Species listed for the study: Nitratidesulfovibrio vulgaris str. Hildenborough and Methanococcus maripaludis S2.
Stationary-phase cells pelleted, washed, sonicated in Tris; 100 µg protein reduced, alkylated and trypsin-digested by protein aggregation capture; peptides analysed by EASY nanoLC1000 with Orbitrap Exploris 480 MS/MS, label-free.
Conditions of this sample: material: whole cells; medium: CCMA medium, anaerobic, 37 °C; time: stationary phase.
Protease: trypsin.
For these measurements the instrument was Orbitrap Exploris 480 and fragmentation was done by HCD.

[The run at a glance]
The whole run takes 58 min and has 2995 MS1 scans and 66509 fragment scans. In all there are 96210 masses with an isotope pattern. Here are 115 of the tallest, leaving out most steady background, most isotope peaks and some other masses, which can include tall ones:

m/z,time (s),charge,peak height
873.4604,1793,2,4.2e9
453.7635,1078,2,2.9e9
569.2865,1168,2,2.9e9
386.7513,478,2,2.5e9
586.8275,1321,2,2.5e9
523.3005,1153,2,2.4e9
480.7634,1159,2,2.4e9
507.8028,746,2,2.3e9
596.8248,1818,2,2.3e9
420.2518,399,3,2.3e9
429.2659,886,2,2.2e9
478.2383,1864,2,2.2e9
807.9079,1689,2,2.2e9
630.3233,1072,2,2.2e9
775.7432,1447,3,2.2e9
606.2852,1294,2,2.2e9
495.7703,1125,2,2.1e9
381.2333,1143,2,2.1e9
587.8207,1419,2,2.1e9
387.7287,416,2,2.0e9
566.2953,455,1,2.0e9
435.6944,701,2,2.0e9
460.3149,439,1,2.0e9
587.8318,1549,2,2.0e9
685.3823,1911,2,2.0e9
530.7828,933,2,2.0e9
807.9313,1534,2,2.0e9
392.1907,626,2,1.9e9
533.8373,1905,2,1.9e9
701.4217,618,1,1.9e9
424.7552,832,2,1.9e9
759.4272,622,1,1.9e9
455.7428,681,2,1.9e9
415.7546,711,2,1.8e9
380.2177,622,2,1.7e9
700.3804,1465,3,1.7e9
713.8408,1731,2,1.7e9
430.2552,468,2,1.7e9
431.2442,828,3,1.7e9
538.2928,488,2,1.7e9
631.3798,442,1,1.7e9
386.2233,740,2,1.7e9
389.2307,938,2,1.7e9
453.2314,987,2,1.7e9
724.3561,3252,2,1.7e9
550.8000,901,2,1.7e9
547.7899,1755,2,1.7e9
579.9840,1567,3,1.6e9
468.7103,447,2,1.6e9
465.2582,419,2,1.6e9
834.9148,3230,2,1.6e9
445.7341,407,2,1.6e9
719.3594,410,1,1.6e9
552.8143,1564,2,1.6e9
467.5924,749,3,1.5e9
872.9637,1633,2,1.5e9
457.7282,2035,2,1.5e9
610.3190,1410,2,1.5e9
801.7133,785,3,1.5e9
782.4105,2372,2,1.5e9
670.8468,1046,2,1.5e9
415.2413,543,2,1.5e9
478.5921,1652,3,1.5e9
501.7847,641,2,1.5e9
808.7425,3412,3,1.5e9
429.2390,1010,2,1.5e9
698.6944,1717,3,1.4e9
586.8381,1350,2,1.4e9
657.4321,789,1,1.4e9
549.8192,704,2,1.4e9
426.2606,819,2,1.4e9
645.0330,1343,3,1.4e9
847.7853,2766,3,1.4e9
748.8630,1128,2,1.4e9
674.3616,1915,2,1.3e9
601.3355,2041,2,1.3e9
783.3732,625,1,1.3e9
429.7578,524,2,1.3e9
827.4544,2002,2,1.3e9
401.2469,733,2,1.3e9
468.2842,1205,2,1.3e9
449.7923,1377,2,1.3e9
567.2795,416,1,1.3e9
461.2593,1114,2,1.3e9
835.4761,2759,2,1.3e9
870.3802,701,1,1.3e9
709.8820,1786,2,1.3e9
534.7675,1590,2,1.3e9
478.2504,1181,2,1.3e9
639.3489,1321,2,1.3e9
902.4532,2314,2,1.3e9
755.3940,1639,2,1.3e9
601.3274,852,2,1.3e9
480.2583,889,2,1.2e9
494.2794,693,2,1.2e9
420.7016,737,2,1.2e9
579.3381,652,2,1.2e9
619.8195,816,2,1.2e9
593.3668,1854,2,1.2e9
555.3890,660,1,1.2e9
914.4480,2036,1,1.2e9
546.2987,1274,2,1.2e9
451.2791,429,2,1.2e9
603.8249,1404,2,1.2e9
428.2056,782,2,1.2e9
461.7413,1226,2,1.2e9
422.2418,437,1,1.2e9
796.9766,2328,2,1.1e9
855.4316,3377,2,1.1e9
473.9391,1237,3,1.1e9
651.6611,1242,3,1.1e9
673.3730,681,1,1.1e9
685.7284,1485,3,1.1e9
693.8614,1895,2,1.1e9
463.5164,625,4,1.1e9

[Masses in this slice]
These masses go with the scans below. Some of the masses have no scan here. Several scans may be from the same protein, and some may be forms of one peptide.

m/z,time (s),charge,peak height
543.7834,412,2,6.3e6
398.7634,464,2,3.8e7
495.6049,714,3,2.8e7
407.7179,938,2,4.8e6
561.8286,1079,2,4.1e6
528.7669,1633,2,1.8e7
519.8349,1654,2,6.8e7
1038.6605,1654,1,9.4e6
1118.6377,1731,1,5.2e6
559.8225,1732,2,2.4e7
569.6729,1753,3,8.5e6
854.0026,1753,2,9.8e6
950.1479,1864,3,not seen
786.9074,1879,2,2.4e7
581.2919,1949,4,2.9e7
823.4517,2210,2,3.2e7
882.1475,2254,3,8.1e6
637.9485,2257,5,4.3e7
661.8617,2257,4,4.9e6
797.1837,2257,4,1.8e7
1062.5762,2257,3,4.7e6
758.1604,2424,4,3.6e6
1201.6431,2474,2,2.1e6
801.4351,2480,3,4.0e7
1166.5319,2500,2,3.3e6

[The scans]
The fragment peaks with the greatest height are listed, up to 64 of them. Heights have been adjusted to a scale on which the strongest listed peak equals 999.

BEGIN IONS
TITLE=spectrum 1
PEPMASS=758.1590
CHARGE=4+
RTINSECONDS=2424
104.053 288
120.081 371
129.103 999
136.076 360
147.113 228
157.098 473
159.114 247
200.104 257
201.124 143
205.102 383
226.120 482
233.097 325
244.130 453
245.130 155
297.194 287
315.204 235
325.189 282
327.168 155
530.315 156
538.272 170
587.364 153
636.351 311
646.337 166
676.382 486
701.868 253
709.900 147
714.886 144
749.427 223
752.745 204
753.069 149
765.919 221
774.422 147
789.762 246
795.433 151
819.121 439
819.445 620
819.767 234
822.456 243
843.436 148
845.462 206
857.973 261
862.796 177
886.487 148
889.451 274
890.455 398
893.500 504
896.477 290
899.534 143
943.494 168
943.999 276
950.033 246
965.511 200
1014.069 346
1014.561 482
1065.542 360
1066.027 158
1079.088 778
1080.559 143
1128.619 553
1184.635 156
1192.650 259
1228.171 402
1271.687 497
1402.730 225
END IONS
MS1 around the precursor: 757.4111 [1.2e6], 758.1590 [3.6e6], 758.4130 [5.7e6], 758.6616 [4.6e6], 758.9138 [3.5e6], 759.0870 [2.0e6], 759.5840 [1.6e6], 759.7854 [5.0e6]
Peak identities: y1 +K at 147.11; y6 at 646.34; y7 +K at 774.42; y8 +A at 845.46; y10^2 +LT at 530.32; y12 +PD at 1271.69; y12^2 at 636.35; y13 +M at 1402.73; y13^2 at 701.87; y14^2 +K at 765.92; y15^2 +L at 822.46; y16^2 +A at 857.97; y17^2 +A at 893.50; y18^2 +I at 950.03; y19^2 +E at 1014.56; y20^2 +E at 1079.09; y21^2 +V at 1128.62; y21^3 at 752.75; y23^2 +AQ at 1228.17; y23^3 at 819.12; y24^3 +M at 862.80; y25^3 +T at 896.48; b2 +VG at 157.10; b3 +S at 244.13; b23^2 at 1192.65; b23^3 at 795.43; y2-NH3 at 201.12; b3-H2O at 226.12; b4-H2O at 325.19; a2 at 129.10; internal-AQ at 200.10; internal-TM-CO at 205.10; internal-TM at 233.10; M immonium at 104.05
Ranking:
1. VGSVTMAQVEEIAALKMPDLTAKDLEAAK | 99%
From: Large ribosomal subunit protein uL11 (rplK, P62433, Nitratidesulfovibrio vulgaris)

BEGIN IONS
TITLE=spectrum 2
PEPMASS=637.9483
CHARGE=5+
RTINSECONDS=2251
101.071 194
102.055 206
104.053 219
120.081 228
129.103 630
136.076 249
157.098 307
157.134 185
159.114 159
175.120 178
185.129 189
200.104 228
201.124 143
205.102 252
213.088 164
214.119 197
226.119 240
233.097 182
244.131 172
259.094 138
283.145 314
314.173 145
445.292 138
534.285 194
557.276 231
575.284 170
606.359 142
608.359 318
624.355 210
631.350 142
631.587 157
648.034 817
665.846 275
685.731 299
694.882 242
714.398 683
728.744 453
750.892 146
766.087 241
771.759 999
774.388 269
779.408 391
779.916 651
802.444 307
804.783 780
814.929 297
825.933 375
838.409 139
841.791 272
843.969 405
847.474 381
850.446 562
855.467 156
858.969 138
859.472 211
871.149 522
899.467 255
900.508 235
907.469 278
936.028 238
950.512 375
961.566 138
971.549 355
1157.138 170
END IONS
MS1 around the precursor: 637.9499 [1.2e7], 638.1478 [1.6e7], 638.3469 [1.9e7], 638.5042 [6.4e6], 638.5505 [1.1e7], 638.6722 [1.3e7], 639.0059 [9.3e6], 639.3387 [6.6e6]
Compared with scan 1, the neutral mass is about 156.10 Da heavier. Shared peaks include that scan's b2 and b3. Moved by the same mass, divided by the ion's charge: that scan's y6 to 802.44 (y7 here), y10^2 to 608.36 (y11^2 here), y12^2 to 714.40 (y13^2 here), y13^2 to 779.92 (y14^2 here), y14^2 to 843.97 (y15^2 here).
Peak identities: y1 +R at 175.12; y4 +AAK at 445.29; y7 +DLE at 802.44; y11^2 at 608.36; y13^2 +PD at 714.40; y14^2 +M at 779.92; y15^2 +K at 843.97; y16^2 +L at 900.51; y17^2 +A at 936.03; y17^3 at 624.36; y18^2 +A at 971.55; y18^3 at 648.03; y19^3 +I at 685.73; y20^3 +E at 728.74; y21^2 +E at 1157.14; y21^3 at 771.76; y22^3 +V at 804.78; y23^3 +Q at 847.47; y24^3 +A at 871.15; b2 +VG at 157.10; b3 +S at 244.13; b6 +VTM at 575.28; b8 +AQ at 774.39; b3-H2O at 226.12; b6-H2O at 557.28; a2 at 129.10; internal-IA-CO at 157.13; internal-IA at 185.13; internal-AQ at 200.10; internal-VT at 201.12; internal-TM-CO at 205.10; internal-PD at 213.09; internal-TM at 233.10; internal-EE at 259.09; internal-EIA at 314.17; Q immonium at 101.07; E immonium at 102.06; M immonium at 104.05
Ranking:
1. VGSVTMAQVEEIAALKMPDLTAKDLEAAKR | 99%
From: Large ribosomal subunit protein uL11 (rplK, P62433, Nitratidesulfovibrio vulgaris)

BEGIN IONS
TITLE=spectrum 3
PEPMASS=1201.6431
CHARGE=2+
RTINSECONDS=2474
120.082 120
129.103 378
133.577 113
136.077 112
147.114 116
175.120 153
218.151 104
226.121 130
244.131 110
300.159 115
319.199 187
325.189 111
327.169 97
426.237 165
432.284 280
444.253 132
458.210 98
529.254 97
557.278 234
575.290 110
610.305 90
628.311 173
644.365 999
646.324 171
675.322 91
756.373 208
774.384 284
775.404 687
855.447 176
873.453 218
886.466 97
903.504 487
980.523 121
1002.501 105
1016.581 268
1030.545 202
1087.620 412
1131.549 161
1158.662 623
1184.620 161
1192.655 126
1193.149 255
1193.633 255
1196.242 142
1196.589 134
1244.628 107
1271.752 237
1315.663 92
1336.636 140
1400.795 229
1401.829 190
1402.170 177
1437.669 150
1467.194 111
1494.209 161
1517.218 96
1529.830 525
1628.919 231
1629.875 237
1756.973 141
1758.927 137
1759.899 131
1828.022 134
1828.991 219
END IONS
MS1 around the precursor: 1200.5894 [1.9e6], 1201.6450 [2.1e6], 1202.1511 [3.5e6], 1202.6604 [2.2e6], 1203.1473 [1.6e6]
Against scan 1, the neutral mass is about 627.34 Da lighter. Shared peaks include that scan's b3 and y1. Shifted by that mass: scan 1's y12 to 644.37 (y6 here), y13 to 775.40 (y7 here).
Peak identities: y1 +K at 147.11; y2 +A at 218.15; y3 +T at 319.20; y4 +L at 432.28; y6 +PD at 644.37; y7 +M at 775.40; y8 +K at 903.50; y9 +L at 1016.58; y10 +A at 1087.62; y11 +A at 1158.66; y12 +I at 1271.75; y13 +E at 1400.80; y14 +E at 1529.83; y15 +V at 1628.92; y16 +Q at 1756.97; y17 +A at 1828.02; y19^2 +TM at 1030.55; b3 +VGS at 244.13; b5 +VT at 444.25; b6 +M at 575.29; b7 +A at 646.32; b8 +Q at 774.38; b9 +V at 873.45; b10 +E at 1002.50; b11 +E at 1131.55; b12 +I at 1244.63; b13 +A at 1315.66; b17 at 1758.93; y8-NH3 at 886.47; b3-H2O at 226.12; b4-H2O at 325.19; b5-H2O at 426.24; b6-H2O at 557.28; b7-H2O at 628.31; b8-H2O at 756.37; b9-H2O at 855.45; a2 at 129.10; p-H2O^2 at 1192.66; p-NH3^2 at 1193.15
Ranking:
1. VGSVTMAQVEEIAALKMPDLTAK | 99%
From: Large ribosomal subunit protein uL11 (rplK, P62433, Nitratidesulfovibrio vulgaris)

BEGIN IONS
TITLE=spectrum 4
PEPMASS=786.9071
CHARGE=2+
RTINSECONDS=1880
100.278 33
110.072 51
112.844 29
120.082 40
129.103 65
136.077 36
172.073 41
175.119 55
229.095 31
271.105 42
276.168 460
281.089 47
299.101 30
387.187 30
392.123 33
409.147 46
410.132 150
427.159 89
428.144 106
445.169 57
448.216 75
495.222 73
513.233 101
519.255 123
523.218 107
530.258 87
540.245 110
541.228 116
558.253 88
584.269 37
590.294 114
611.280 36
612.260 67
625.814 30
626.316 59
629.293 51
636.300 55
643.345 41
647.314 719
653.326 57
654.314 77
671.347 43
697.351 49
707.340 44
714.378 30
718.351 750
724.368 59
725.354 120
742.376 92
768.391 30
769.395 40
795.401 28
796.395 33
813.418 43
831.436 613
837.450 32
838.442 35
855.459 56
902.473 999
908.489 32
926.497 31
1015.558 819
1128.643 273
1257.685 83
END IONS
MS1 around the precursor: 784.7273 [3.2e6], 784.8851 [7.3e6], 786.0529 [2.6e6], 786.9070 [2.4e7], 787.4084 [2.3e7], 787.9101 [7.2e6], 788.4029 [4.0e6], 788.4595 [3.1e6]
Peak identities: y1 +R at 175.12; y2 +T at 276.17; y4 +GD at 448.22; y5 +A at 519.26; y6 +A at 590.29; y7 +G at 647.31; y8 +A at 718.35; y9 +L at 831.44; y10 +A at 902.47; y11 +L at 1015.56; y12 +I at 1128.64; y13 +E at 1257.69; b2 +GN at 172.07; b3 +G at 229.10; b5 +SE at 445.17; b6 +I at 558.25; b8 +LA at 742.38; b9 +L at 855.46; b10 +A at 926.50; y9-H2O at 813.42; b4-NH3 at 299.10; b5-H2O at 427.16; b5-NH3 at 428.14; b6-H2O at 540.25; b6-NH3 at 541.23; b7-H2O at 653.33; b7-NH3 at 654.31; b8-H2O at 724.37; b8-NH3 at 725.35; b9-H2O at 837.45; b9-NH3 at 838.44; b10-H2O at 908.49; a6 at 530.26; a8 at 714.38; internal-GSEI at 387.19
Ranking:
1. GNGSEILALAGAAGDTR | 99%
From: Hydroxyethylthiazole kinase (thiM, Q729I7, Nitratidesulfovibrio vulgaris)

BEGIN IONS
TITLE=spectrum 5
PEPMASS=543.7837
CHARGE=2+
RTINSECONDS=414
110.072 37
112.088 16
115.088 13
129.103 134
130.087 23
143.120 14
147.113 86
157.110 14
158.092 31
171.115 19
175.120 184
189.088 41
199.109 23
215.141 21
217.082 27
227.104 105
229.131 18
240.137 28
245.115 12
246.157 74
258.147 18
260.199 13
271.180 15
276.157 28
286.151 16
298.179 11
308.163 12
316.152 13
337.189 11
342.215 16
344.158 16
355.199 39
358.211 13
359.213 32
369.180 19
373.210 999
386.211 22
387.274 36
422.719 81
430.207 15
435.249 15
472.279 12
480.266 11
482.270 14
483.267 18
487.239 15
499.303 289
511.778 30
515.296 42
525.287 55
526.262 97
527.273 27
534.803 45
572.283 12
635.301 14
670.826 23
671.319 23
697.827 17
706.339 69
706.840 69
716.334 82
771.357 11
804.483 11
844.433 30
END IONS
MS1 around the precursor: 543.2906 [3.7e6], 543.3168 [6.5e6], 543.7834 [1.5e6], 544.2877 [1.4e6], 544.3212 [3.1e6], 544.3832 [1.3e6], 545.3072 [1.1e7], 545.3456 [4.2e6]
Peak identities: y1 +R at 175.12; y3 +PN at 386.21; y5 +GE at 572.28; y7 +GS at 716.33; y8 +K at 844.43; y8^2 at 422.72; y9^2 +E at 487.24; b5^2 at 258.15; y1-H2O at 157.11; y1-NH3 at 158.09; a2 at 215.14; R-NH3 immonium at 112.09
Ranking:
1. LEKGSGEPNR | 90%
From: Large ribosomal subunit protein uL11 (rplK, P62433, Nitratidesulfovibrio vulgaris)

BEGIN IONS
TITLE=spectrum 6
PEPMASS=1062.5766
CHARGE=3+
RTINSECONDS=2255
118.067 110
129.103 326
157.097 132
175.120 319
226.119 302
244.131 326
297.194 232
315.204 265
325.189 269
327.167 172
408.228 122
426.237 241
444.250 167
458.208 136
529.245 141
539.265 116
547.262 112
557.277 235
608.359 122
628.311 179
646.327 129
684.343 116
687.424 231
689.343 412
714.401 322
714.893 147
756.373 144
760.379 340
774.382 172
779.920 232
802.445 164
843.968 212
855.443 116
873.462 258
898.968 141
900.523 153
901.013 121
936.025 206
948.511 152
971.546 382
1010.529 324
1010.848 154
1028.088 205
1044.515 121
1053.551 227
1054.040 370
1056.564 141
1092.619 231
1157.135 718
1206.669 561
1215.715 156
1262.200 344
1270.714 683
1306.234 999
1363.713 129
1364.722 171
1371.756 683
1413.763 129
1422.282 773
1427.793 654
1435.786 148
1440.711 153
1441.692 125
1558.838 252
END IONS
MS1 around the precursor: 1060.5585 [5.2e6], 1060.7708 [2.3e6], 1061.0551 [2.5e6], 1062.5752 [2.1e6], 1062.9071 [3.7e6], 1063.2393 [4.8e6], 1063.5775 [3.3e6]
The same neutral mass as scan 2, in a different charge state and at about the same time. The peaks in common include scan 2's y11^2, y13^2, y14^2, y15^2, y16^2, y17^2, y18^2 and y21^2.
Peak identities: y1 +R at 175.12; y6 at 687.42; y7 +D at 802.45; y11 at 1215.72; y11^2 at 608.36; y13 +PD at 1427.79; y13^2 at 714.40; y14 +M at 1558.84; y14^2 at 779.92; y15^2 +K at 843.97; y16^2 +L at 900.52; y17^2 +A at 936.03; y18^2 +A at 971.55; y19^2 +I at 1028.09; y20^2 +E at 1092.62; y21^2 +E at 1157.14; y22^2 +V at 1206.67; y23^2 +Q at 1270.71; y24^2 +A at 1306.23; y25^2 +M at 1371.76; y26^2 +T at 1422.28; b2 +VG at 157.10; b3 +S at 244.13; b5 +VT at 444.25; b7 +MA at 646.33; b8 +Q at 774.38; b9 +V at 873.46; y23-NH3^2 at 1262.20; y26-NH3^2 at 1413.76; b3-H2O at 226.12; b4-H2O at 325.19; b5-H2O at 426.24; b6-H2O at 557.28; b7-H2O at 628.31; b8-H2O at 756.37; b9-H2O at 855.44; a2 at 129.10; p-H2O^3 at 1056.56
Ranking:
1. VGSVTMAQVEEIAALKMPDLTAKDLEAAKR | 99%
From: Large ribosomal subunit protein uL11 (rplK, P62433, Nitratidesulfovibrio vulgaris)

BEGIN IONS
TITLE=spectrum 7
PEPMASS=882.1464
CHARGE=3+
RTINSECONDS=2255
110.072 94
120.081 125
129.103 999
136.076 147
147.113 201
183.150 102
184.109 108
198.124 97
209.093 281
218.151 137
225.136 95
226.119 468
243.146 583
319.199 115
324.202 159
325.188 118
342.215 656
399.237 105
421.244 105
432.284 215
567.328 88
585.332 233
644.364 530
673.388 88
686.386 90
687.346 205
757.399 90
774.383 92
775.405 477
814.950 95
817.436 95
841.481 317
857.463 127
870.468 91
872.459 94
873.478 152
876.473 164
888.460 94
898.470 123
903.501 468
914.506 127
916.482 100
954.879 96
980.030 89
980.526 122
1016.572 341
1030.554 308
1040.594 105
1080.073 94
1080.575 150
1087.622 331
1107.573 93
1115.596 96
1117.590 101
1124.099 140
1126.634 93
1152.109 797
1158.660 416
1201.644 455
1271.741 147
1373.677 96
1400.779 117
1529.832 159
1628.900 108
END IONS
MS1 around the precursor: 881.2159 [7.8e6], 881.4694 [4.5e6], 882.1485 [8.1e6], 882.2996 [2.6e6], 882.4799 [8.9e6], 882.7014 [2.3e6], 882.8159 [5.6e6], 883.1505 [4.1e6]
Against scan 3, this peptide measures about 242.15 Da heavier. The peaks in common include scan 3's y8, y10, y11, y12, y13, y14, y15 and y19^2. Moved by the same mass: that scan's b5 to 686.39 (b7 here), b6 to 817.44 (b8 here), b7 to 888.46 (b9 here), b9 to 1115.60 (b11 here), b11 to 1373.68 (b13 here).
Peak identities: y1 +K at 147.11; y2 +A at 218.15; y3 +T at 319.20; y4 +L at 432.28; y6 +PD at 644.36; y7 +M at 775.41; y8 +K at 903.50; y10 +AL at 1087.62; y11 +A at 1158.66; y12 +I at 1271.74; y13 +E at 1400.78; y14 +E at 1529.83; y15 +V at 1628.90; y15^2 at 814.95; y17^2 +AQ at 914.51; y18^2 +M at 980.03; y19^2 +T at 1030.55; y20^2 +V at 1080.07; y22^2 +GS at 1152.11; y23^2 +V at 1201.64; b2 +NK at 243.15; b3 +V at 342.22; b4 +G at 399.24; b6 +SV at 585.33; b7 +T at 686.39; b8 +M at 817.44; b9 +A at 888.46; b11 +QV at 1115.60; b13 +EE at 1373.68; b13^2 at 687.35; y1-H2O at 129.10; y7-H2O at 757.40; y16-NH3^2 at 870.47; b2-H2O at 225.14; b2-NH3 at 226.12; b3-H2O at 324.20; b3-NH3 at 325.19; b6-H2O at 567.33; p-NH3^3 at 876.47; y18^2 isotope at 980.53; y20^2 isotope at 1080.58
Ranking:
1. NKVGSVTMAQVEEIAALKMPDLTAK | 99%
From: Large ribosomal subunit protein uL11 (rplK, P62433, Nitratidesulfovibrio vulgaris)

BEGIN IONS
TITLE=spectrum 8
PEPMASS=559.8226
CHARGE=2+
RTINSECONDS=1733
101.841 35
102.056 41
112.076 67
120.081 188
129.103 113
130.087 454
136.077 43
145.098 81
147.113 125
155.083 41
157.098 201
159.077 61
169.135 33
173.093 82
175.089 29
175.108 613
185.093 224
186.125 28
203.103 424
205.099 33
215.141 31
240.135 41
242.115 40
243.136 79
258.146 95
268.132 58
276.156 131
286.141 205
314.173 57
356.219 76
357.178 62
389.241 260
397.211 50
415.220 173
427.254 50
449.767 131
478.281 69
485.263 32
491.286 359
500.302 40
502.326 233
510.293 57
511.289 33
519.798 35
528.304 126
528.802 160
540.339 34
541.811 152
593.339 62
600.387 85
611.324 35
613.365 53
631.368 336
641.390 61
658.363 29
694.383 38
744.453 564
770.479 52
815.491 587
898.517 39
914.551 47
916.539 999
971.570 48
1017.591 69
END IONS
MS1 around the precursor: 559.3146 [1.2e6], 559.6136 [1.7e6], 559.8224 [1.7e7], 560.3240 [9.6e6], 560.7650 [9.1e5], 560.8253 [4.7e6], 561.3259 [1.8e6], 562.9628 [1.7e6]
Peak identities: y1 +K at 147.11; y2 +E at 276.16; y3 +L at 389.24; y4 +I at 502.33; y5 +E at 631.37; y6 +L at 744.45; y7 +A at 815.49; y8 +T at 916.54; y9 +T at 1017.59; b2 +TT at 203.10; y1-H2O at 129.10; y1-NH3 at 130.09; y2-H2O at 258.15; y8-H2O^2 at 449.77; b2-H2O at 185.09; b3-H2O at 286.14; b4-H2O at 357.18; a2 at 175.11; internal-TA-CO at 145.10; internal-TA-H2O at 155.08; internal-TA at 173.09; internal-LE-CO at 215.14; internal-LE at 243.14; internal-ALE at 314.17; internal-LEI at 356.22; internal-TALE at 415.22; internal-ALEI at 427.25; internal-EILE at 485.26; E immonium at 102.06
Ranking:
1. TTTALEILEK | 99%
From: Hydroxyethylthiazole kinase (thiM, Q729I7, Nitratidesulfovibrio vulgaris)

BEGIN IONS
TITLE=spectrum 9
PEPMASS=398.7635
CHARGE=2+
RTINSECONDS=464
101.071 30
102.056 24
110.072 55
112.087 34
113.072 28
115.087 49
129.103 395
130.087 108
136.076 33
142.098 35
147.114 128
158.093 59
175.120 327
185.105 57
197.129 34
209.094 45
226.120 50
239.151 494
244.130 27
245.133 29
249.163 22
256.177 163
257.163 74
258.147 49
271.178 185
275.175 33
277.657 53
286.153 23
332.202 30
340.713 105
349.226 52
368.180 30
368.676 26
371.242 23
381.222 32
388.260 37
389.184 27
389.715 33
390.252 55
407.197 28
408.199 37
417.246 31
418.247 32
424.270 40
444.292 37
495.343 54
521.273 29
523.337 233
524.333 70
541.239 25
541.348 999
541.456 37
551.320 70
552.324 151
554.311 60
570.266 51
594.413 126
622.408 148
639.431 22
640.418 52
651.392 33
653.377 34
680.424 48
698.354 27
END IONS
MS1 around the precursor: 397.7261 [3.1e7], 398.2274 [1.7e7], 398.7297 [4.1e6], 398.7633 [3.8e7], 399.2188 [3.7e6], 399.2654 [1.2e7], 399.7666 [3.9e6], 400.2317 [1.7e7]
Peak identities: y1 +R at 175.12; y4 +AVV at 444.29; y5 +P at 541.35; y5^2 at 271.18; y6^2 +R at 349.23; b2 +VR at 256.18; b4 +PA at 424.27; b5 +V at 523.34; b6 +V at 622.41; y1-NH3 at 158.09; y2-NH3 at 257.16; y6-NH3 at 680.42; y6-NH3^2 at 340.71; b2-NH3 at 239.15; a5 at 495.34; a6 at 594.41; p-NH3^2 at 390.25; R-NH3 immonium at 112.09
Ranking:
1. VRPAVVR | 90%
From: Hydroxyethylthiazole kinase (thiM, Q729I7, Nitratidesulfovibrio vulgaris)

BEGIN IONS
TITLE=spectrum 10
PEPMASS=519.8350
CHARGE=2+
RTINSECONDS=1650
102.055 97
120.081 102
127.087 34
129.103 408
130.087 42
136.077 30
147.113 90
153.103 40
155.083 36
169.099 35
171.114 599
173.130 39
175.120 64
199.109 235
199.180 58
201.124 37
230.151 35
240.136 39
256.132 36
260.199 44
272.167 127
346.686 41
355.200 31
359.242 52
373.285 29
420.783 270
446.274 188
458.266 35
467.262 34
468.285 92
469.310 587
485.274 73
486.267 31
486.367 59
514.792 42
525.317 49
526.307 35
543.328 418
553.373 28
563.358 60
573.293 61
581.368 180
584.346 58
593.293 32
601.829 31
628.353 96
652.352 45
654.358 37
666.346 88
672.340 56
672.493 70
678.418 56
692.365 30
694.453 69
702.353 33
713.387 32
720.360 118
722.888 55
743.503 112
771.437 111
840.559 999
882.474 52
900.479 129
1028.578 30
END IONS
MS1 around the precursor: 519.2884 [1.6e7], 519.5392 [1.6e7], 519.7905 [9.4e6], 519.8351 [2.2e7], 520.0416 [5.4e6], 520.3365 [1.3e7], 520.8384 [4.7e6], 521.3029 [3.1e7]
Peak identities: y1 +K at 147.11; y2 +I at 260.20; y3 +L at 373.29; y4 +L at 486.37; y7 +ASV at 743.50; y8 +P at 840.56; y8^2 at 420.78; y9^2 +P at 469.31; b2 +TP at 199.11; y1-H2O at 129.10; y1-NH3 at 130.09; a2 at 171.11; internal-PA at 169.10; internal-PAS at 256.13; internal-PASV at 355.20; internal-PASVL at 468.29; internal-PASVLL at 581.37
Ranking:
1. TPPASVLLIK | 99%
From: Large ribosomal subunit protein uL11 (rplK, P62433, Nitratidesulfovibrio vulgaris)
Likely also present: VTKEDFVGGLKEVEPSALR (4+, m/z 519.29): y1 at 175.12; b2 at 201.12; y3 at 359.24; y4 at 446.27; b4 at 458.27; y5 at 543.33; b5 at 573.29; b6 at 720.36; y7 at 771.44; y8 at 900.48; y9 at 1028.58

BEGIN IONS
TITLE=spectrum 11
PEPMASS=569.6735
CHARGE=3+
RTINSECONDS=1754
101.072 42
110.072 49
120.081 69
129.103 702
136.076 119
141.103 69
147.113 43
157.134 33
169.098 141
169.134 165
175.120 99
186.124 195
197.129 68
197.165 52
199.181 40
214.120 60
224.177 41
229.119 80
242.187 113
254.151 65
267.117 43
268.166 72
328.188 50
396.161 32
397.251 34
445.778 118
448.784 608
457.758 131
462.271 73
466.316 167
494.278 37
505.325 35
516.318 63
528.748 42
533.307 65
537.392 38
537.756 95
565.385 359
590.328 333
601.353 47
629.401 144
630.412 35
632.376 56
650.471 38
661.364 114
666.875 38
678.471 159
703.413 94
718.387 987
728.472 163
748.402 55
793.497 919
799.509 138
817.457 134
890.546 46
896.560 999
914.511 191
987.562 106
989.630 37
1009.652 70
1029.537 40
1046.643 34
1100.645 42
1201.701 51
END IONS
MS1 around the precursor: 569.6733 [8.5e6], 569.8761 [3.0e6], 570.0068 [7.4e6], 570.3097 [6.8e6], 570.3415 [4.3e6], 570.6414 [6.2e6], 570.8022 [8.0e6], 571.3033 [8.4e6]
Peak identities: y1 +R at 175.12; y4 +SSL at 462.27; y5 +A at 533.31; y6 +G at 590.33; y7 +A at 661.36; y8 +G at 718.39; y9 +V at 817.46; y10 +P at 914.51; y10^2 at 457.76; y11 +D at 1029.54; b4 at 466.32; b5 +V at 565.39; b6 +L at 678.47; b7 +D at 793.50; b7^2 at 397.25; b8 +P at 890.55; b8^2 at 445.78; b10 +VG at 1046.64; b11-NH3 at 1100.65; a5 at 537.39; a6 at 650.47; internal-PV-CO at 169.13; internal-PV at 197.13; internal-LD at 229.12; internal-PVG at 254.15; internal-VLD at 328.19
Ranking:
1. RLPVVLDPVGAGASSLR | 99%
From: Hydroxyethylthiazole kinase (thiM, Q729I7, Nitratidesulfovibrio vulgaris)

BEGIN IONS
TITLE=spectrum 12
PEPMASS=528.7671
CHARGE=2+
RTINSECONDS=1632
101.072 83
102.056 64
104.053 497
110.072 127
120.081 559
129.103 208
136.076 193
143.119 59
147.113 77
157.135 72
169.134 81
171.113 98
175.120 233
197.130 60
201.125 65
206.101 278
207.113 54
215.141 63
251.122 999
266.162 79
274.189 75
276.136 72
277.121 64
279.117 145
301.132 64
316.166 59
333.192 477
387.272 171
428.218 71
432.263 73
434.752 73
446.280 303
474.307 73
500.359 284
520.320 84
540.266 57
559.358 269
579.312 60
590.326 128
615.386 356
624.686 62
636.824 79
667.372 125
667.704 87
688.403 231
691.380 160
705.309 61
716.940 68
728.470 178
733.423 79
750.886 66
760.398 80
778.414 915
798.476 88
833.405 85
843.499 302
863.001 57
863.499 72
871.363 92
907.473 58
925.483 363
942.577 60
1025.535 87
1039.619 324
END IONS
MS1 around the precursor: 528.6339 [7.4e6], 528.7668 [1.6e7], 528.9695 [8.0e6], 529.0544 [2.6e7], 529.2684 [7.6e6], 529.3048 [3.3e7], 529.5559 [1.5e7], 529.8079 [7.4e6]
Peak identities: y1 +K at 147.11; y2 +W at 333.19; y3 +V at 432.26; y5 +GT at 590.33; y6 +T at 691.38; y7 +S at 778.41; y8 +F at 925.48; b2 +MF at 279.12; y1-H2O at 129.10; y2-NH3 at 316.17; y7-H2O at 760.40; y8-H2O at 907.47; a2 at 251.12; internal-TV at 201.13; M immonium at 104.05; F immonium at 120.08
Ranking:
1. MFSTGTVWK | 99%
From: Hydroxyethylthiazole kinase (thiM, Q729I7, Nitratidesulfovibrio vulgaris)
Likely also present: LGAFEYHKKPVDIDILVR (4+, m/z 529.05): b2 at 171.11; y1 at 175.12; y2 at 274.19; y3 at 387.27; y4 at 500.36; y5 at 615.39; y6 at 728.47; y7 at 843.50; y9 at 1039.62

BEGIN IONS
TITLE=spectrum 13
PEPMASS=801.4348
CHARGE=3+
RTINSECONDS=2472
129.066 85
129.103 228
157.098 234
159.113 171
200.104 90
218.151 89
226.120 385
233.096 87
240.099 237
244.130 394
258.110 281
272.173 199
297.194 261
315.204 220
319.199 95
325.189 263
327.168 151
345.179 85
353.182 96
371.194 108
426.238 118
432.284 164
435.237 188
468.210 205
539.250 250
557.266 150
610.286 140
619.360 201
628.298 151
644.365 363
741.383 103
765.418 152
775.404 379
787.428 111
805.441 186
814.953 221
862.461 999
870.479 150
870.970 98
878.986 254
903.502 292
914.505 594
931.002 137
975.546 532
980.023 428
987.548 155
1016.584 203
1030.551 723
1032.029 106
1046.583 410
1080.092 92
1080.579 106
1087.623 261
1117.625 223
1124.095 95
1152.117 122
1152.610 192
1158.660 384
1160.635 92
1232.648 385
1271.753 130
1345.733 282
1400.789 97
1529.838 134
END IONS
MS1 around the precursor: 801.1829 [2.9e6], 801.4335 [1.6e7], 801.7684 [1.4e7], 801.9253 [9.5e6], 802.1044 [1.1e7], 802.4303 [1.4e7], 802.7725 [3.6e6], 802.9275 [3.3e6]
The same neutral mass as scan 3, at another charge and at about the same time. The peaks in common include that scan's y8, y9, y10, y11, y12, y13, y14 and y19^2.
Peak identities: y2 +AK at 218.15; y3 +T at 319.20; y4 +L at 432.28; y6 +PD at 644.37; y7 +M at 775.40; y8 +K at 903.50; y9 +L at 1016.58; y10 +A at 1087.62; y11 +A at 1158.66; y12 +I at 1271.75; y13 +E at 1400.79; y14 +E at 1529.84; y14^2 at 765.42; y15^2 +V at 814.95; y16^2 +Q at 878.99; y17^2 +A at 914.51; y18^2 +M at 980.02; y19^2 +T at 1030.55; y20^2 +V at 1080.09; y22^2 +GS at 1152.12; b2 +VG at 157.10; b3 +S at 244.13; y16-NH3^2 at 870.48; b3-H2O at 226.12; b4-H2O at 325.19; b5-H2O at 426.24; b16-H2O^2 at 805.44; a2 at 129.10; internal-AQ at 200.10; internal-TM at 233.10; internal-GSVT at 345.18; y22^2 isotope at 1152.61
Ranking:
1. VGSVTMAQVEEIAALKMPDLTAK | 99%
From: Large ribosomal subunit protein uL11 (rplK, P62433, Nitratidesulfovibrio vulgaris)
Likely also present: EQLDAAIGWALYPR (2+, m/z 801.92): b2 at 258.11; y2 at 272.17; b3 at 371.19; y3 at 435.24; y5 at 619.36; b6 at 628.30; b7 at 741.38; y7 at 862.46; y8 at 975.55; y9 at 1046.58; y10 at 1117.63; y11 at 1232.65; y12 at 1345.73

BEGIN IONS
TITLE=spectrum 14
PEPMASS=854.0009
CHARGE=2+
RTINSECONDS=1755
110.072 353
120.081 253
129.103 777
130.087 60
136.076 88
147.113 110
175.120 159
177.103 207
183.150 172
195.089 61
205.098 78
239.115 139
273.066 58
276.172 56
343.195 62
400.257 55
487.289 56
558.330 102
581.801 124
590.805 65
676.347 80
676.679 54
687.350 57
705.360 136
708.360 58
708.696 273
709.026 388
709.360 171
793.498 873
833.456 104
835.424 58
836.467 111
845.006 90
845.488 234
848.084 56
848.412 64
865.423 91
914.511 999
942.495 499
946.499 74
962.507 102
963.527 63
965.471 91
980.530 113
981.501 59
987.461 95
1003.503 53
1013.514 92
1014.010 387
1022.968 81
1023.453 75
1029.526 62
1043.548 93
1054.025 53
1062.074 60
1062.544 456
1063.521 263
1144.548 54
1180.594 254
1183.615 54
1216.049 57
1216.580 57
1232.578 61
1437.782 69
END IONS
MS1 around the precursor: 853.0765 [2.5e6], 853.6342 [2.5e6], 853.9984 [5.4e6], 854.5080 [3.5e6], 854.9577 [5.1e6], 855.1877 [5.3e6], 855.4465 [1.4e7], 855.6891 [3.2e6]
Same neutral mass as scan 11, in a different charge state and at about the same time. Recurring here: scan 11's b7, y1, y10 and y11.
Peak identities: y1 +R at 175.12; y10 at 914.51; y11 +D at 1029.53; b7 at 793.50; p-H2O^2 at 845.01; p-NH3^2 at 845.49
Ranking:
1. RLPVVLDPVGAGASSLR | 90%
From: Hydroxyethylthiazole kinase (thiM, Q729I7, Nitratidesulfovibrio vulgaris)

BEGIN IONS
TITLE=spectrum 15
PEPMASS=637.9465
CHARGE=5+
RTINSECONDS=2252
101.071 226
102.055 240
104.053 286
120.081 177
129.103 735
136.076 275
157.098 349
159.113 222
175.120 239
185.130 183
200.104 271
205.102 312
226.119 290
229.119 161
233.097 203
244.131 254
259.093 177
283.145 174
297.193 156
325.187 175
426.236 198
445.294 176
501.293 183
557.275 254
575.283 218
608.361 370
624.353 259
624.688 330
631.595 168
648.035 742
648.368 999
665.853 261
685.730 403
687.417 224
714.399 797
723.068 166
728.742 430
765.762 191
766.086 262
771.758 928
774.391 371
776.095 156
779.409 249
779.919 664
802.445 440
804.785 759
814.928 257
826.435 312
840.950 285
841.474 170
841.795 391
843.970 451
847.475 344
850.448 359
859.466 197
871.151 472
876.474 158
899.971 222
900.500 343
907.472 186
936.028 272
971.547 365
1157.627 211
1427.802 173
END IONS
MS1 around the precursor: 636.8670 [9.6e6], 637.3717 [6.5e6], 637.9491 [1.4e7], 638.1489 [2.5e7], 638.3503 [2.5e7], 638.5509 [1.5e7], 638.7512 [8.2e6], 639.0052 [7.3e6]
Same precursor as scan 2 and at about the same time. The peaks in common include that scan's y18^2, y18^3, y19^3, y20^3, y21^3, y22^3, y23^3 and y24^3.
Peak identities: y1 +R at 175.12; y4 +AAK at 445.29; y6 +LE at 687.42; y7 +D at 802.45; y9^2 +AK at 501.29; y11^2 +LT at 608.36; y13 +PD at 1427.80; y13^2 at 714.40; y14^2 +M at 779.92; y15^2 +K at 843.97; y16^2 +L at 900.50; y17^2 +A at 936.03; y17^3 at 624.35; y18^2 +A at 971.55; y18^3 at 648.04; y19^3 +I at 685.73; y20^3 +E at 728.74; y21^3 +E at 771.76; y22^3 +V at 804.79; y23^3 +Q at 847.48; y24^3 +A at 871.15; b2 +VG at 157.10; b3 +S at 244.13; b6 +VTM at 575.28; b8 +AQ at 774.39; b3-H2O at 226.12; b4-H2O at 325.19; b5-H2O at 426.24; b6-H2O at 557.28; a2 at 129.10; internal-IA at 185.13; internal-AQ at 200.10; internal-TM-CO at 205.10; internal-VE at 229.12; internal-TM at 233.10; internal-EE at 259.09; Q immonium at 101.07; E immonium at 102.06; M immonium at 104.05; y17^3 isotope at 624.69; y18^3 isotope at 648.37
Ranking:
1. VGSVTMAQVEEIAALKMPDLTAKDLEAAKR | 99%
From: Large ribosomal subunit protein uL11 (rplK, P62433, Nitratidesulfovibrio vulgaris)

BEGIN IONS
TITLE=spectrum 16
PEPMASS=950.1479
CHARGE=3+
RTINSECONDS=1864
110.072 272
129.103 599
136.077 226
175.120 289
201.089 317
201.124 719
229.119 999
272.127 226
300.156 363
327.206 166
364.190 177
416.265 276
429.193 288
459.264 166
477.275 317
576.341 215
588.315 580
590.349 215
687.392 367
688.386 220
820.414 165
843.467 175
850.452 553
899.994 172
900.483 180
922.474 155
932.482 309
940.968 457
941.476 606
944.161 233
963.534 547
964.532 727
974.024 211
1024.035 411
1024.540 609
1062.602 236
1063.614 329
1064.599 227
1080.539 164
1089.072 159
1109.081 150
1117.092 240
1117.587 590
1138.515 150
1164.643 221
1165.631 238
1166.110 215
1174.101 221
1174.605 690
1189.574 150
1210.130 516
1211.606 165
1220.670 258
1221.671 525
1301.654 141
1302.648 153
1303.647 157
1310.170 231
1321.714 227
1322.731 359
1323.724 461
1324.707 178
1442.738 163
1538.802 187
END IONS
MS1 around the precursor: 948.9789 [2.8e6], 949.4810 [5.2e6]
Peak identities: none
Ranking: unassigned

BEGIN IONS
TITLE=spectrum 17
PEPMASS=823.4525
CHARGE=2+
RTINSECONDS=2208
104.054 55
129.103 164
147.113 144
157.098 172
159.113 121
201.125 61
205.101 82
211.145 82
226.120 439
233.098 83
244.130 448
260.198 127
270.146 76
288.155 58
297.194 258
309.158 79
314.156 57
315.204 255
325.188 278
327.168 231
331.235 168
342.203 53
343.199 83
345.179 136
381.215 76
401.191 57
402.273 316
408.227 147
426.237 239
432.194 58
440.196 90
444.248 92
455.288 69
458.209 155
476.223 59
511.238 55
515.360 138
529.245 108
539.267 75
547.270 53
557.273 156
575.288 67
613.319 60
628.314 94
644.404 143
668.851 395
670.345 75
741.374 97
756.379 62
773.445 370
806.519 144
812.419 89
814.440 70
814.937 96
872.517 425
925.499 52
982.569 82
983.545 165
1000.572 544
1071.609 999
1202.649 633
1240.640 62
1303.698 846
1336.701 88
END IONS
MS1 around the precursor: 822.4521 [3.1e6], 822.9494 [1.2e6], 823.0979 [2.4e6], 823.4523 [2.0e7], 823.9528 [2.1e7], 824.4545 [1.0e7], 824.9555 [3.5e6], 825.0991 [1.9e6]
Relative to scan 3, this peptide measures about 756.38 Da lighter. Recurring here: scan 3's b3, b5, b6 and y1. Moved by the same mass: that scan's y9 to 260.20 (y2 here), y10 to 331.24 (y3 here), y11 to 402.27 (y4 here), y12 to 515.36 (y5 here), y13 to 644.40 (y6 here).
Peak identities: y1 +K at 147.11; y2 +L at 260.20; y3 +A at 331.24; y4 +A at 402.27; y5 +I at 515.36; y6 +E at 644.40; y7 +E at 773.45; y8 +V at 872.52; y9 +Q at 1000.57; y10 +A at 1071.61; y11 +M at 1202.65; y12 +T at 1303.70; b2 +VG at 157.10; b3 +S at 244.13; b4 +V at 343.20; b5 +T at 444.25; b6 +M at 575.29; y9-H2O at 982.57; y9-NH3 at 983.55; b3-H2O at 226.12; b4-H2O at 325.19; b5-H2O at 426.24; b6-H2O at 557.27; b7-H2O at 628.31; b8-H2O at 756.38; a2 at 129.10; a4 at 315.20; p-H2O^2 at 814.44; p-NH3^2 at 814.94; internal-VT at 201.13; internal-TM-CO at 205.10; internal-TM at 233.10; internal-SVT-H2O at 270.15; internal-SVT at 288.16; internal-GSVT at 345.18; internal-TMAQ at 432.19; M immonium at 104.05
Ranking:
1. VGSVTMAQVEEIAALK | 99%
From: Large ribosomal subunit protein uL11 (rplK, P62433, Nitratidesulfovibrio vulgaris)

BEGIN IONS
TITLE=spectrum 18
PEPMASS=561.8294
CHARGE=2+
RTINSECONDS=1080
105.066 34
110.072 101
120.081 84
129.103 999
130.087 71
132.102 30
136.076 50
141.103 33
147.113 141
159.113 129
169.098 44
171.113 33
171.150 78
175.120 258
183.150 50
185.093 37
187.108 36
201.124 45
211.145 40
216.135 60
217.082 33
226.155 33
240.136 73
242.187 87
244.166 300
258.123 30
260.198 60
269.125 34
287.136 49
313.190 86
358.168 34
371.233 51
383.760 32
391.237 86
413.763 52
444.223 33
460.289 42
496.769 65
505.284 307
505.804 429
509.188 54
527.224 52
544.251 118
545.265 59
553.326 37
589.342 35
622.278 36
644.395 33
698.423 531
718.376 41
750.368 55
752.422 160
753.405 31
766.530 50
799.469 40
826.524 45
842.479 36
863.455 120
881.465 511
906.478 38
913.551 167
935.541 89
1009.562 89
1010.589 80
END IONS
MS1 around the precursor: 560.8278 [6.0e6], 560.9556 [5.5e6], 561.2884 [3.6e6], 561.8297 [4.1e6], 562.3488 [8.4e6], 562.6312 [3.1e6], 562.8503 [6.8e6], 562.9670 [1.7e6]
Peak identities: y1 +K at 147.11; y2 +L at 260.20; y6 at 752.42; y7 +E at 881.47; y8 +K at 1009.56; y8^2 at 505.28; b2 +IK at 242.19; b3 +E at 371.23; b6 +YSE at 750.37; b7 +I at 863.46; y1-H2O at 129.10; y1-NH3 at 130.09; y8-NH3^2 at 496.77; internal-EYSE at 509.19; Y immonium at 136.08
Ranking:
1. IKEYSEILK | 99%
From: 7-carboxy-7-deazaguanine synthase (queE, Q6M141, Methanococcus maripaludis)

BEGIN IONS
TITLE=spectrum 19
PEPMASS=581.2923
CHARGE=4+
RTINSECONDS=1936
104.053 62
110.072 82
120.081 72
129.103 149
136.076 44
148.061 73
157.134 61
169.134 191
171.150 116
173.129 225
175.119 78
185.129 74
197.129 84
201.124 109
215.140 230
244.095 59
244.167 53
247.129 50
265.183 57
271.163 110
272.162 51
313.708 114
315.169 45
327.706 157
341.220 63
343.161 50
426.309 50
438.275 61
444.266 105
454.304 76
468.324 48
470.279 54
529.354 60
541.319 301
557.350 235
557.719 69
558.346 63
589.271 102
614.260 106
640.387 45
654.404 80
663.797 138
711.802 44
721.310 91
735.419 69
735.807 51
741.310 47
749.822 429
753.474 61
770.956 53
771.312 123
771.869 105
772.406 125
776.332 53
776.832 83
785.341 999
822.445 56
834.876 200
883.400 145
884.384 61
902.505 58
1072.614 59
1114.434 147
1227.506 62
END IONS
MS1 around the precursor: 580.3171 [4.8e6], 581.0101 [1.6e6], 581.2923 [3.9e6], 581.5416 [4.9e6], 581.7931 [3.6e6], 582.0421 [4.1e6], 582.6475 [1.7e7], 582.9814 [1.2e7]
Peak identities: none
Ranking: unassigned

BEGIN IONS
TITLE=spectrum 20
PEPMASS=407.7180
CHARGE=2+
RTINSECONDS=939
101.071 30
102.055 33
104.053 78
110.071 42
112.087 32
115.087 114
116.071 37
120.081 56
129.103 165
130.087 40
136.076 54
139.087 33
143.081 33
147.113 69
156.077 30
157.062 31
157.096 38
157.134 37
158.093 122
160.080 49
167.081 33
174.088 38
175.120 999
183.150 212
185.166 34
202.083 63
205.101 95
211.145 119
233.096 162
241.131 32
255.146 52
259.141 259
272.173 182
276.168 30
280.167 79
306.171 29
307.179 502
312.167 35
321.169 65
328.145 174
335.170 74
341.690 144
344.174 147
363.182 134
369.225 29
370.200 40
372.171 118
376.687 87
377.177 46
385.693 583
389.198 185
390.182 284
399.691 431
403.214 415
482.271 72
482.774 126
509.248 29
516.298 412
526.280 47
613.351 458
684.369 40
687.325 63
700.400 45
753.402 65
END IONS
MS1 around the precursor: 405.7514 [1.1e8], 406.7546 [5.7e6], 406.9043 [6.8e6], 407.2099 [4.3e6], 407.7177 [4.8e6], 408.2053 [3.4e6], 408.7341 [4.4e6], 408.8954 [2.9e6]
Peak identities: y1 +R at 175.12; y2 +P at 272.17; y3 +M at 403.21; y4 +L at 516.30; y5 +P at 613.35; y5^2 at 307.18; b3 +GGS at 202.08; y1-NH3 at 158.09; y2-NH3 at 255.15; y6-H2O^2 at 341.69; y7-H2O^2 at 370.20; a3 at 174.09; internal-PL-CO at 183.15; internal-PL at 211.15; M immonium at 104.05; R-NH3 immonium at 112.09
Ranking:
1. GGSPLMPR | 99%
From: Hydroxyethylthiazole kinase (thiM, Q729I7, Nitratidesulfovibrio vulgaris)

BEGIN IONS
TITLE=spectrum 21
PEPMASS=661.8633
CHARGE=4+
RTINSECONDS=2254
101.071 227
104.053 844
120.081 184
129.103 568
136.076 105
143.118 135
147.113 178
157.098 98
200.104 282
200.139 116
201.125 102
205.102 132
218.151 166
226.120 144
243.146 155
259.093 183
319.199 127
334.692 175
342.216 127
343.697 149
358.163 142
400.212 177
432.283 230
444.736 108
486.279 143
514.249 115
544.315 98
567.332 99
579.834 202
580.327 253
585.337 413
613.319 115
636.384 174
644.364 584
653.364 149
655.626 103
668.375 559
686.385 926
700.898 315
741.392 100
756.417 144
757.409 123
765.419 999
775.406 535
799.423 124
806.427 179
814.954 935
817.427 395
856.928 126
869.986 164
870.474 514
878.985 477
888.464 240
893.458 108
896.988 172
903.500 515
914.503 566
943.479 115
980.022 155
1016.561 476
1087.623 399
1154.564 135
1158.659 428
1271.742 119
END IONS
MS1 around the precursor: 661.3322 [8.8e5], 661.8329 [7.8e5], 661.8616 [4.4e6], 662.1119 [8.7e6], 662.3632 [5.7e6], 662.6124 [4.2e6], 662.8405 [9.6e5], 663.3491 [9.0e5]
The same neutral mass as scan 7, in a different charge state and at about the same time. Recurring here: that scan's y7, y8, y10, y11, y12, y15^2, y17^2 and y18^2.
Peak identities: y1 +K at 147.11; y2 +A at 218.15; y3 +T at 319.20; y4 +L at 432.28; y6 +PD at 644.36; y7 +M at 775.41; y8 +K at 903.50; y10 +AL at 1087.62; y10^2 at 544.32; y11 +A at 1158.66; y11^2 at 579.83; y12 +I at 1271.74; y13^2 +E at 700.90; y14^2 +E at 765.42; y15^2 +V at 814.95; y16^2 +Q at 878.99; y17^2 +A at 914.50; y18^2 +M at 980.02; b2 +NK at 243.15; b3 +V at 342.22; b6 +GSV at 585.34; b7 +T at 686.39; b7^2 at 343.70; b8 +M at 817.43; b9 +A at 888.46; b9^2 at 444.74; y1-H2O at 129.10; y2-H2O at 200.14; y2-NH3 at 201.13; y14-H2O^2 at 756.42; y16-H2O^2 at 869.99; y16-NH3^2 at 870.47; b2-NH3 at 226.12; b6-H2O at 567.33; b7-H2O at 668.38; b7-H2O^2 at 334.69; b8-H2O at 799.42; b8-H2O^2 at 400.21; internal-VG at 157.10; internal-AQ at 200.10; internal-EE at 259.09; internal-VEE at 358.16; Q immonium at 101.07; M immonium at 104.05
Ranking:
1. NKVGSVTMAQVEEIAALKMPDLTAK | 99%
From: Large ribosomal subunit protein uL11 (rplK, P62433, Nitratidesulfovibrio vulgaris)

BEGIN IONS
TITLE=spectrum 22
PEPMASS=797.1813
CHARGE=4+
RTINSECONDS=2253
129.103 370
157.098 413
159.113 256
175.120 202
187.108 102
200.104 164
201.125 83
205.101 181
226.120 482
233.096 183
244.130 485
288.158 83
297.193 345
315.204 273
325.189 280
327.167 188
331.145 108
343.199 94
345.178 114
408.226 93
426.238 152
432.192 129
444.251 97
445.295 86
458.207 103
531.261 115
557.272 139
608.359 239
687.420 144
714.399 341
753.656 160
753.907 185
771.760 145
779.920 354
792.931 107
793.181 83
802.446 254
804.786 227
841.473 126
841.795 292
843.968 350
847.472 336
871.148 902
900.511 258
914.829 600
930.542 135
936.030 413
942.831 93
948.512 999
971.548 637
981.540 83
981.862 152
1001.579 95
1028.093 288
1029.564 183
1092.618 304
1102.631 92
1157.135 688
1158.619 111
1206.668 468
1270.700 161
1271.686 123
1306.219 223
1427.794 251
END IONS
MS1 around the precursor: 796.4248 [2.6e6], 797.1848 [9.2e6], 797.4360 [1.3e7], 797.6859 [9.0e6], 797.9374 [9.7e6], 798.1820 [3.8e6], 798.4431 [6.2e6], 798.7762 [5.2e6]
Same neutral mass as scan 15, at another charge and at about the same time. Recurring here: scan 15's y15^2, y16^2, y17^2, y18^2, y21^3, y22^3, y23^3 and y24^3.
Peak identities: y1 +R at 175.12; y4 +AAK at 445.30; y6 +LE at 687.42; y7 +D at 802.45; y8 +K at 930.54; y9 +A at 1001.58; y10 +T at 1102.63; y11^2 +L at 608.36; y13 +PD at 1427.79; y13^2 at 714.40; y14^2 +M at 779.92; y15^2 +K at 843.97; y16^2 +L at 900.51; y17^2 +A at 936.03; y18^2 +A at 971.55; y19^2 +I at 1028.09; y20^2 +E at 1092.62; y21^2 +E at 1157.14; y21^3 at 771.76; y22^2 +V at 1206.67; y22^3 at 804.79; y23^2 +Q at 1270.70; y23^3 at 847.47; y24^2 +A at 1306.22; y24^3 at 871.15; y25^3 +M at 914.83; y26^3 +T at 948.51; y27^3 +V at 981.54; b2 +VG at 157.10; b3 +S at 244.13; b4 +V at 343.20; b5 +T at 444.25; b3-H2O at 226.12; b4-H2O at 325.19; b5-H2O at 426.24; a2 at 129.10; a4 at 315.20; p-NH3^4 at 792.93; internal-SV-CO at 159.11; internal-SV at 187.11; internal-AQ at 200.10; internal-VT at 201.13; internal-TM-CO at 205.10; internal-TM at 233.10; internal-SVT at 288.16; internal-MAQ at 331.15; internal-GSVT at 345.18; internal-TMAQ at 432.19; p-NH3^4 isotope at 793.18
Ranking:
1. VGSVTMAQVEEIAALKMPDLTAKDLEAAKR | 99%
From: Large ribosomal subunit protein uL11 (rplK, P62433, Nitratidesulfovibrio vulgaris)

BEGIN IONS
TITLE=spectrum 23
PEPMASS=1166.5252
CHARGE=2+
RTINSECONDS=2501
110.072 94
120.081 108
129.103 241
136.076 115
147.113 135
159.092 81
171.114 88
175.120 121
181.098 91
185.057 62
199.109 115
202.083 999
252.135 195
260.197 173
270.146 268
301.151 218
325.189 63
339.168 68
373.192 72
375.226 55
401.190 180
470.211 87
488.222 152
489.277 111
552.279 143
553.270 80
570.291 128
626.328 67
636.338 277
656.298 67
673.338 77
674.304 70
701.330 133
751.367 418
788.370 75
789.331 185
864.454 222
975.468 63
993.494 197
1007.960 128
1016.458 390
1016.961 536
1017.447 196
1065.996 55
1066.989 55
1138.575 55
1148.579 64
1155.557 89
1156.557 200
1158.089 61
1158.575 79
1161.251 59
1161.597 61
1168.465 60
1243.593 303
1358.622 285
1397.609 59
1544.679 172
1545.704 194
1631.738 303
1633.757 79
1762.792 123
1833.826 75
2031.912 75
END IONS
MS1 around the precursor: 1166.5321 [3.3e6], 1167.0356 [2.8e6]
Peak identities: y1 +K at 147.11; y2 +I at 260.20; y3 +D at 375.23; y5 +FN at 636.34; y6 +D at 751.37; y7 +I at 864.45; y8 +E at 993.49; y9 +Y at 1156.56; y10 +S at 1243.59; y11 +D at 1358.62; y12 +W at 1544.68; y13 +S at 1631.74; y14 +M at 1762.79; y15 +A at 1833.83; y17 +PT at 2031.91; y17^2 at 1016.46; y18^2 +V at 1066.00; b2 +SN at 202.08; b3 +V at 301.15; b6 +PTA at 570.29; b7 +M at 701.33; b8 +S at 788.37; y1-H2O at 129.10; b2-NH3 at 185.06; b6-H2O at 552.28; b6-NH3 at 553.27; a7 at 673.34; internal-PT-CO at 171.11; internal-PT-H2O at 181.10; internal-PT at 199.11; internal-PTA-H2O at 252.14; internal-PTA at 270.15; internal-PTAM at 401.19; internal-PTAMS at 488.22; internal-PTAMSW at 674.30; F immonium at 120.08; Y immonium at 136.08; W immonium at 159.09; y17^2 isotope at 1016.96
Ranking:
1. SNVPTAMSWDSYEIDFNDIK | 90%
From: Probable minor pilin MMP0600 (MMP0600, Q6LZM4, Methanococcus maripaludis)

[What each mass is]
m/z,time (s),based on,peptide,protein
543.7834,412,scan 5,LEKGSGEPNR,rplK
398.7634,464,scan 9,VRPAVVR,thiM
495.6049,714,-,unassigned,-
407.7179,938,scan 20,GGSPLMPR,thiM
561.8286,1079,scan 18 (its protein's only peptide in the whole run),IKEYSEILK,queE (rests on one peptide)
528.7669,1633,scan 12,MFSTGTVWK,thiM
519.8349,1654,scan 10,TPPASVLLIK,rplK
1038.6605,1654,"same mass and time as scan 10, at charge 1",TPPASVLLIK,rplK
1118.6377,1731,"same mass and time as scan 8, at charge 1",TTTALEILEK,thiM
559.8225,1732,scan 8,TTTALEILEK,thiM
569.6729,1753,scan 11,RLPVVLDPVGAGASSLR,thiM
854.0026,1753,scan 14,RLPVVLDPVGAGASSLR,thiM
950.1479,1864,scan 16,unassigned,-
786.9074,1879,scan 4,GNGSEILALAGAAGDTR,thiM
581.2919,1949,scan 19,unassigned,-
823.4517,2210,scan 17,VGSVTMAQVEEIAALK,rplK
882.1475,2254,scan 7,NKVGSVTMAQVEEIAALKMPDLTAK,rplK
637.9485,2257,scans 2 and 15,VGSVTMAQVEEIAALKMPDLTAKDLEAAKR,rplK
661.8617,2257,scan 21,NKVGSVTMAQVEEIAALKMPDLTAK,rplK
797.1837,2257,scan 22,VGSVTMAQVEEIAALKMPDLTAKDLEAAKR,rplK
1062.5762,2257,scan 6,VGSVTMAQVEEIAALKMPDLTAKDLEAAKR,rplK
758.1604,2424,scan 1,VGSVTMAQVEEIAALKMPDLTAKDLEAAK,rplK
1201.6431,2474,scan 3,VGSVTMAQVEEIAALKMPDLTAK,rplK
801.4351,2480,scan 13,VGSVTMAQVEEIAALKMPDLTAK,rplK
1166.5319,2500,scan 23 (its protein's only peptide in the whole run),SNVPTAMSWDSYEIDFNDIK,MMP0600 (rests on one peptide)

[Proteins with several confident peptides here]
- Scans 1, 2, 3, 5, 6, 7, 10, 13, 15, 17, 21 and 22: 7 peptides of Large ribosomal subunit protein uL11 (rplK, P62433, Nitratidesulfovibrio vulgaris). These scans cover residues 72-81 and 85-126 of its 140 residues.
- Scans 4, 8, 9, 11, 12, 14 and 20: 6 peptides of Hydroxyethylthiazole kinase (thiM, Q729I7, Nitratidesulfovibrio vulgaris). These scans cover residues 1-9, 89-139 and 185-192 of its 267 residues.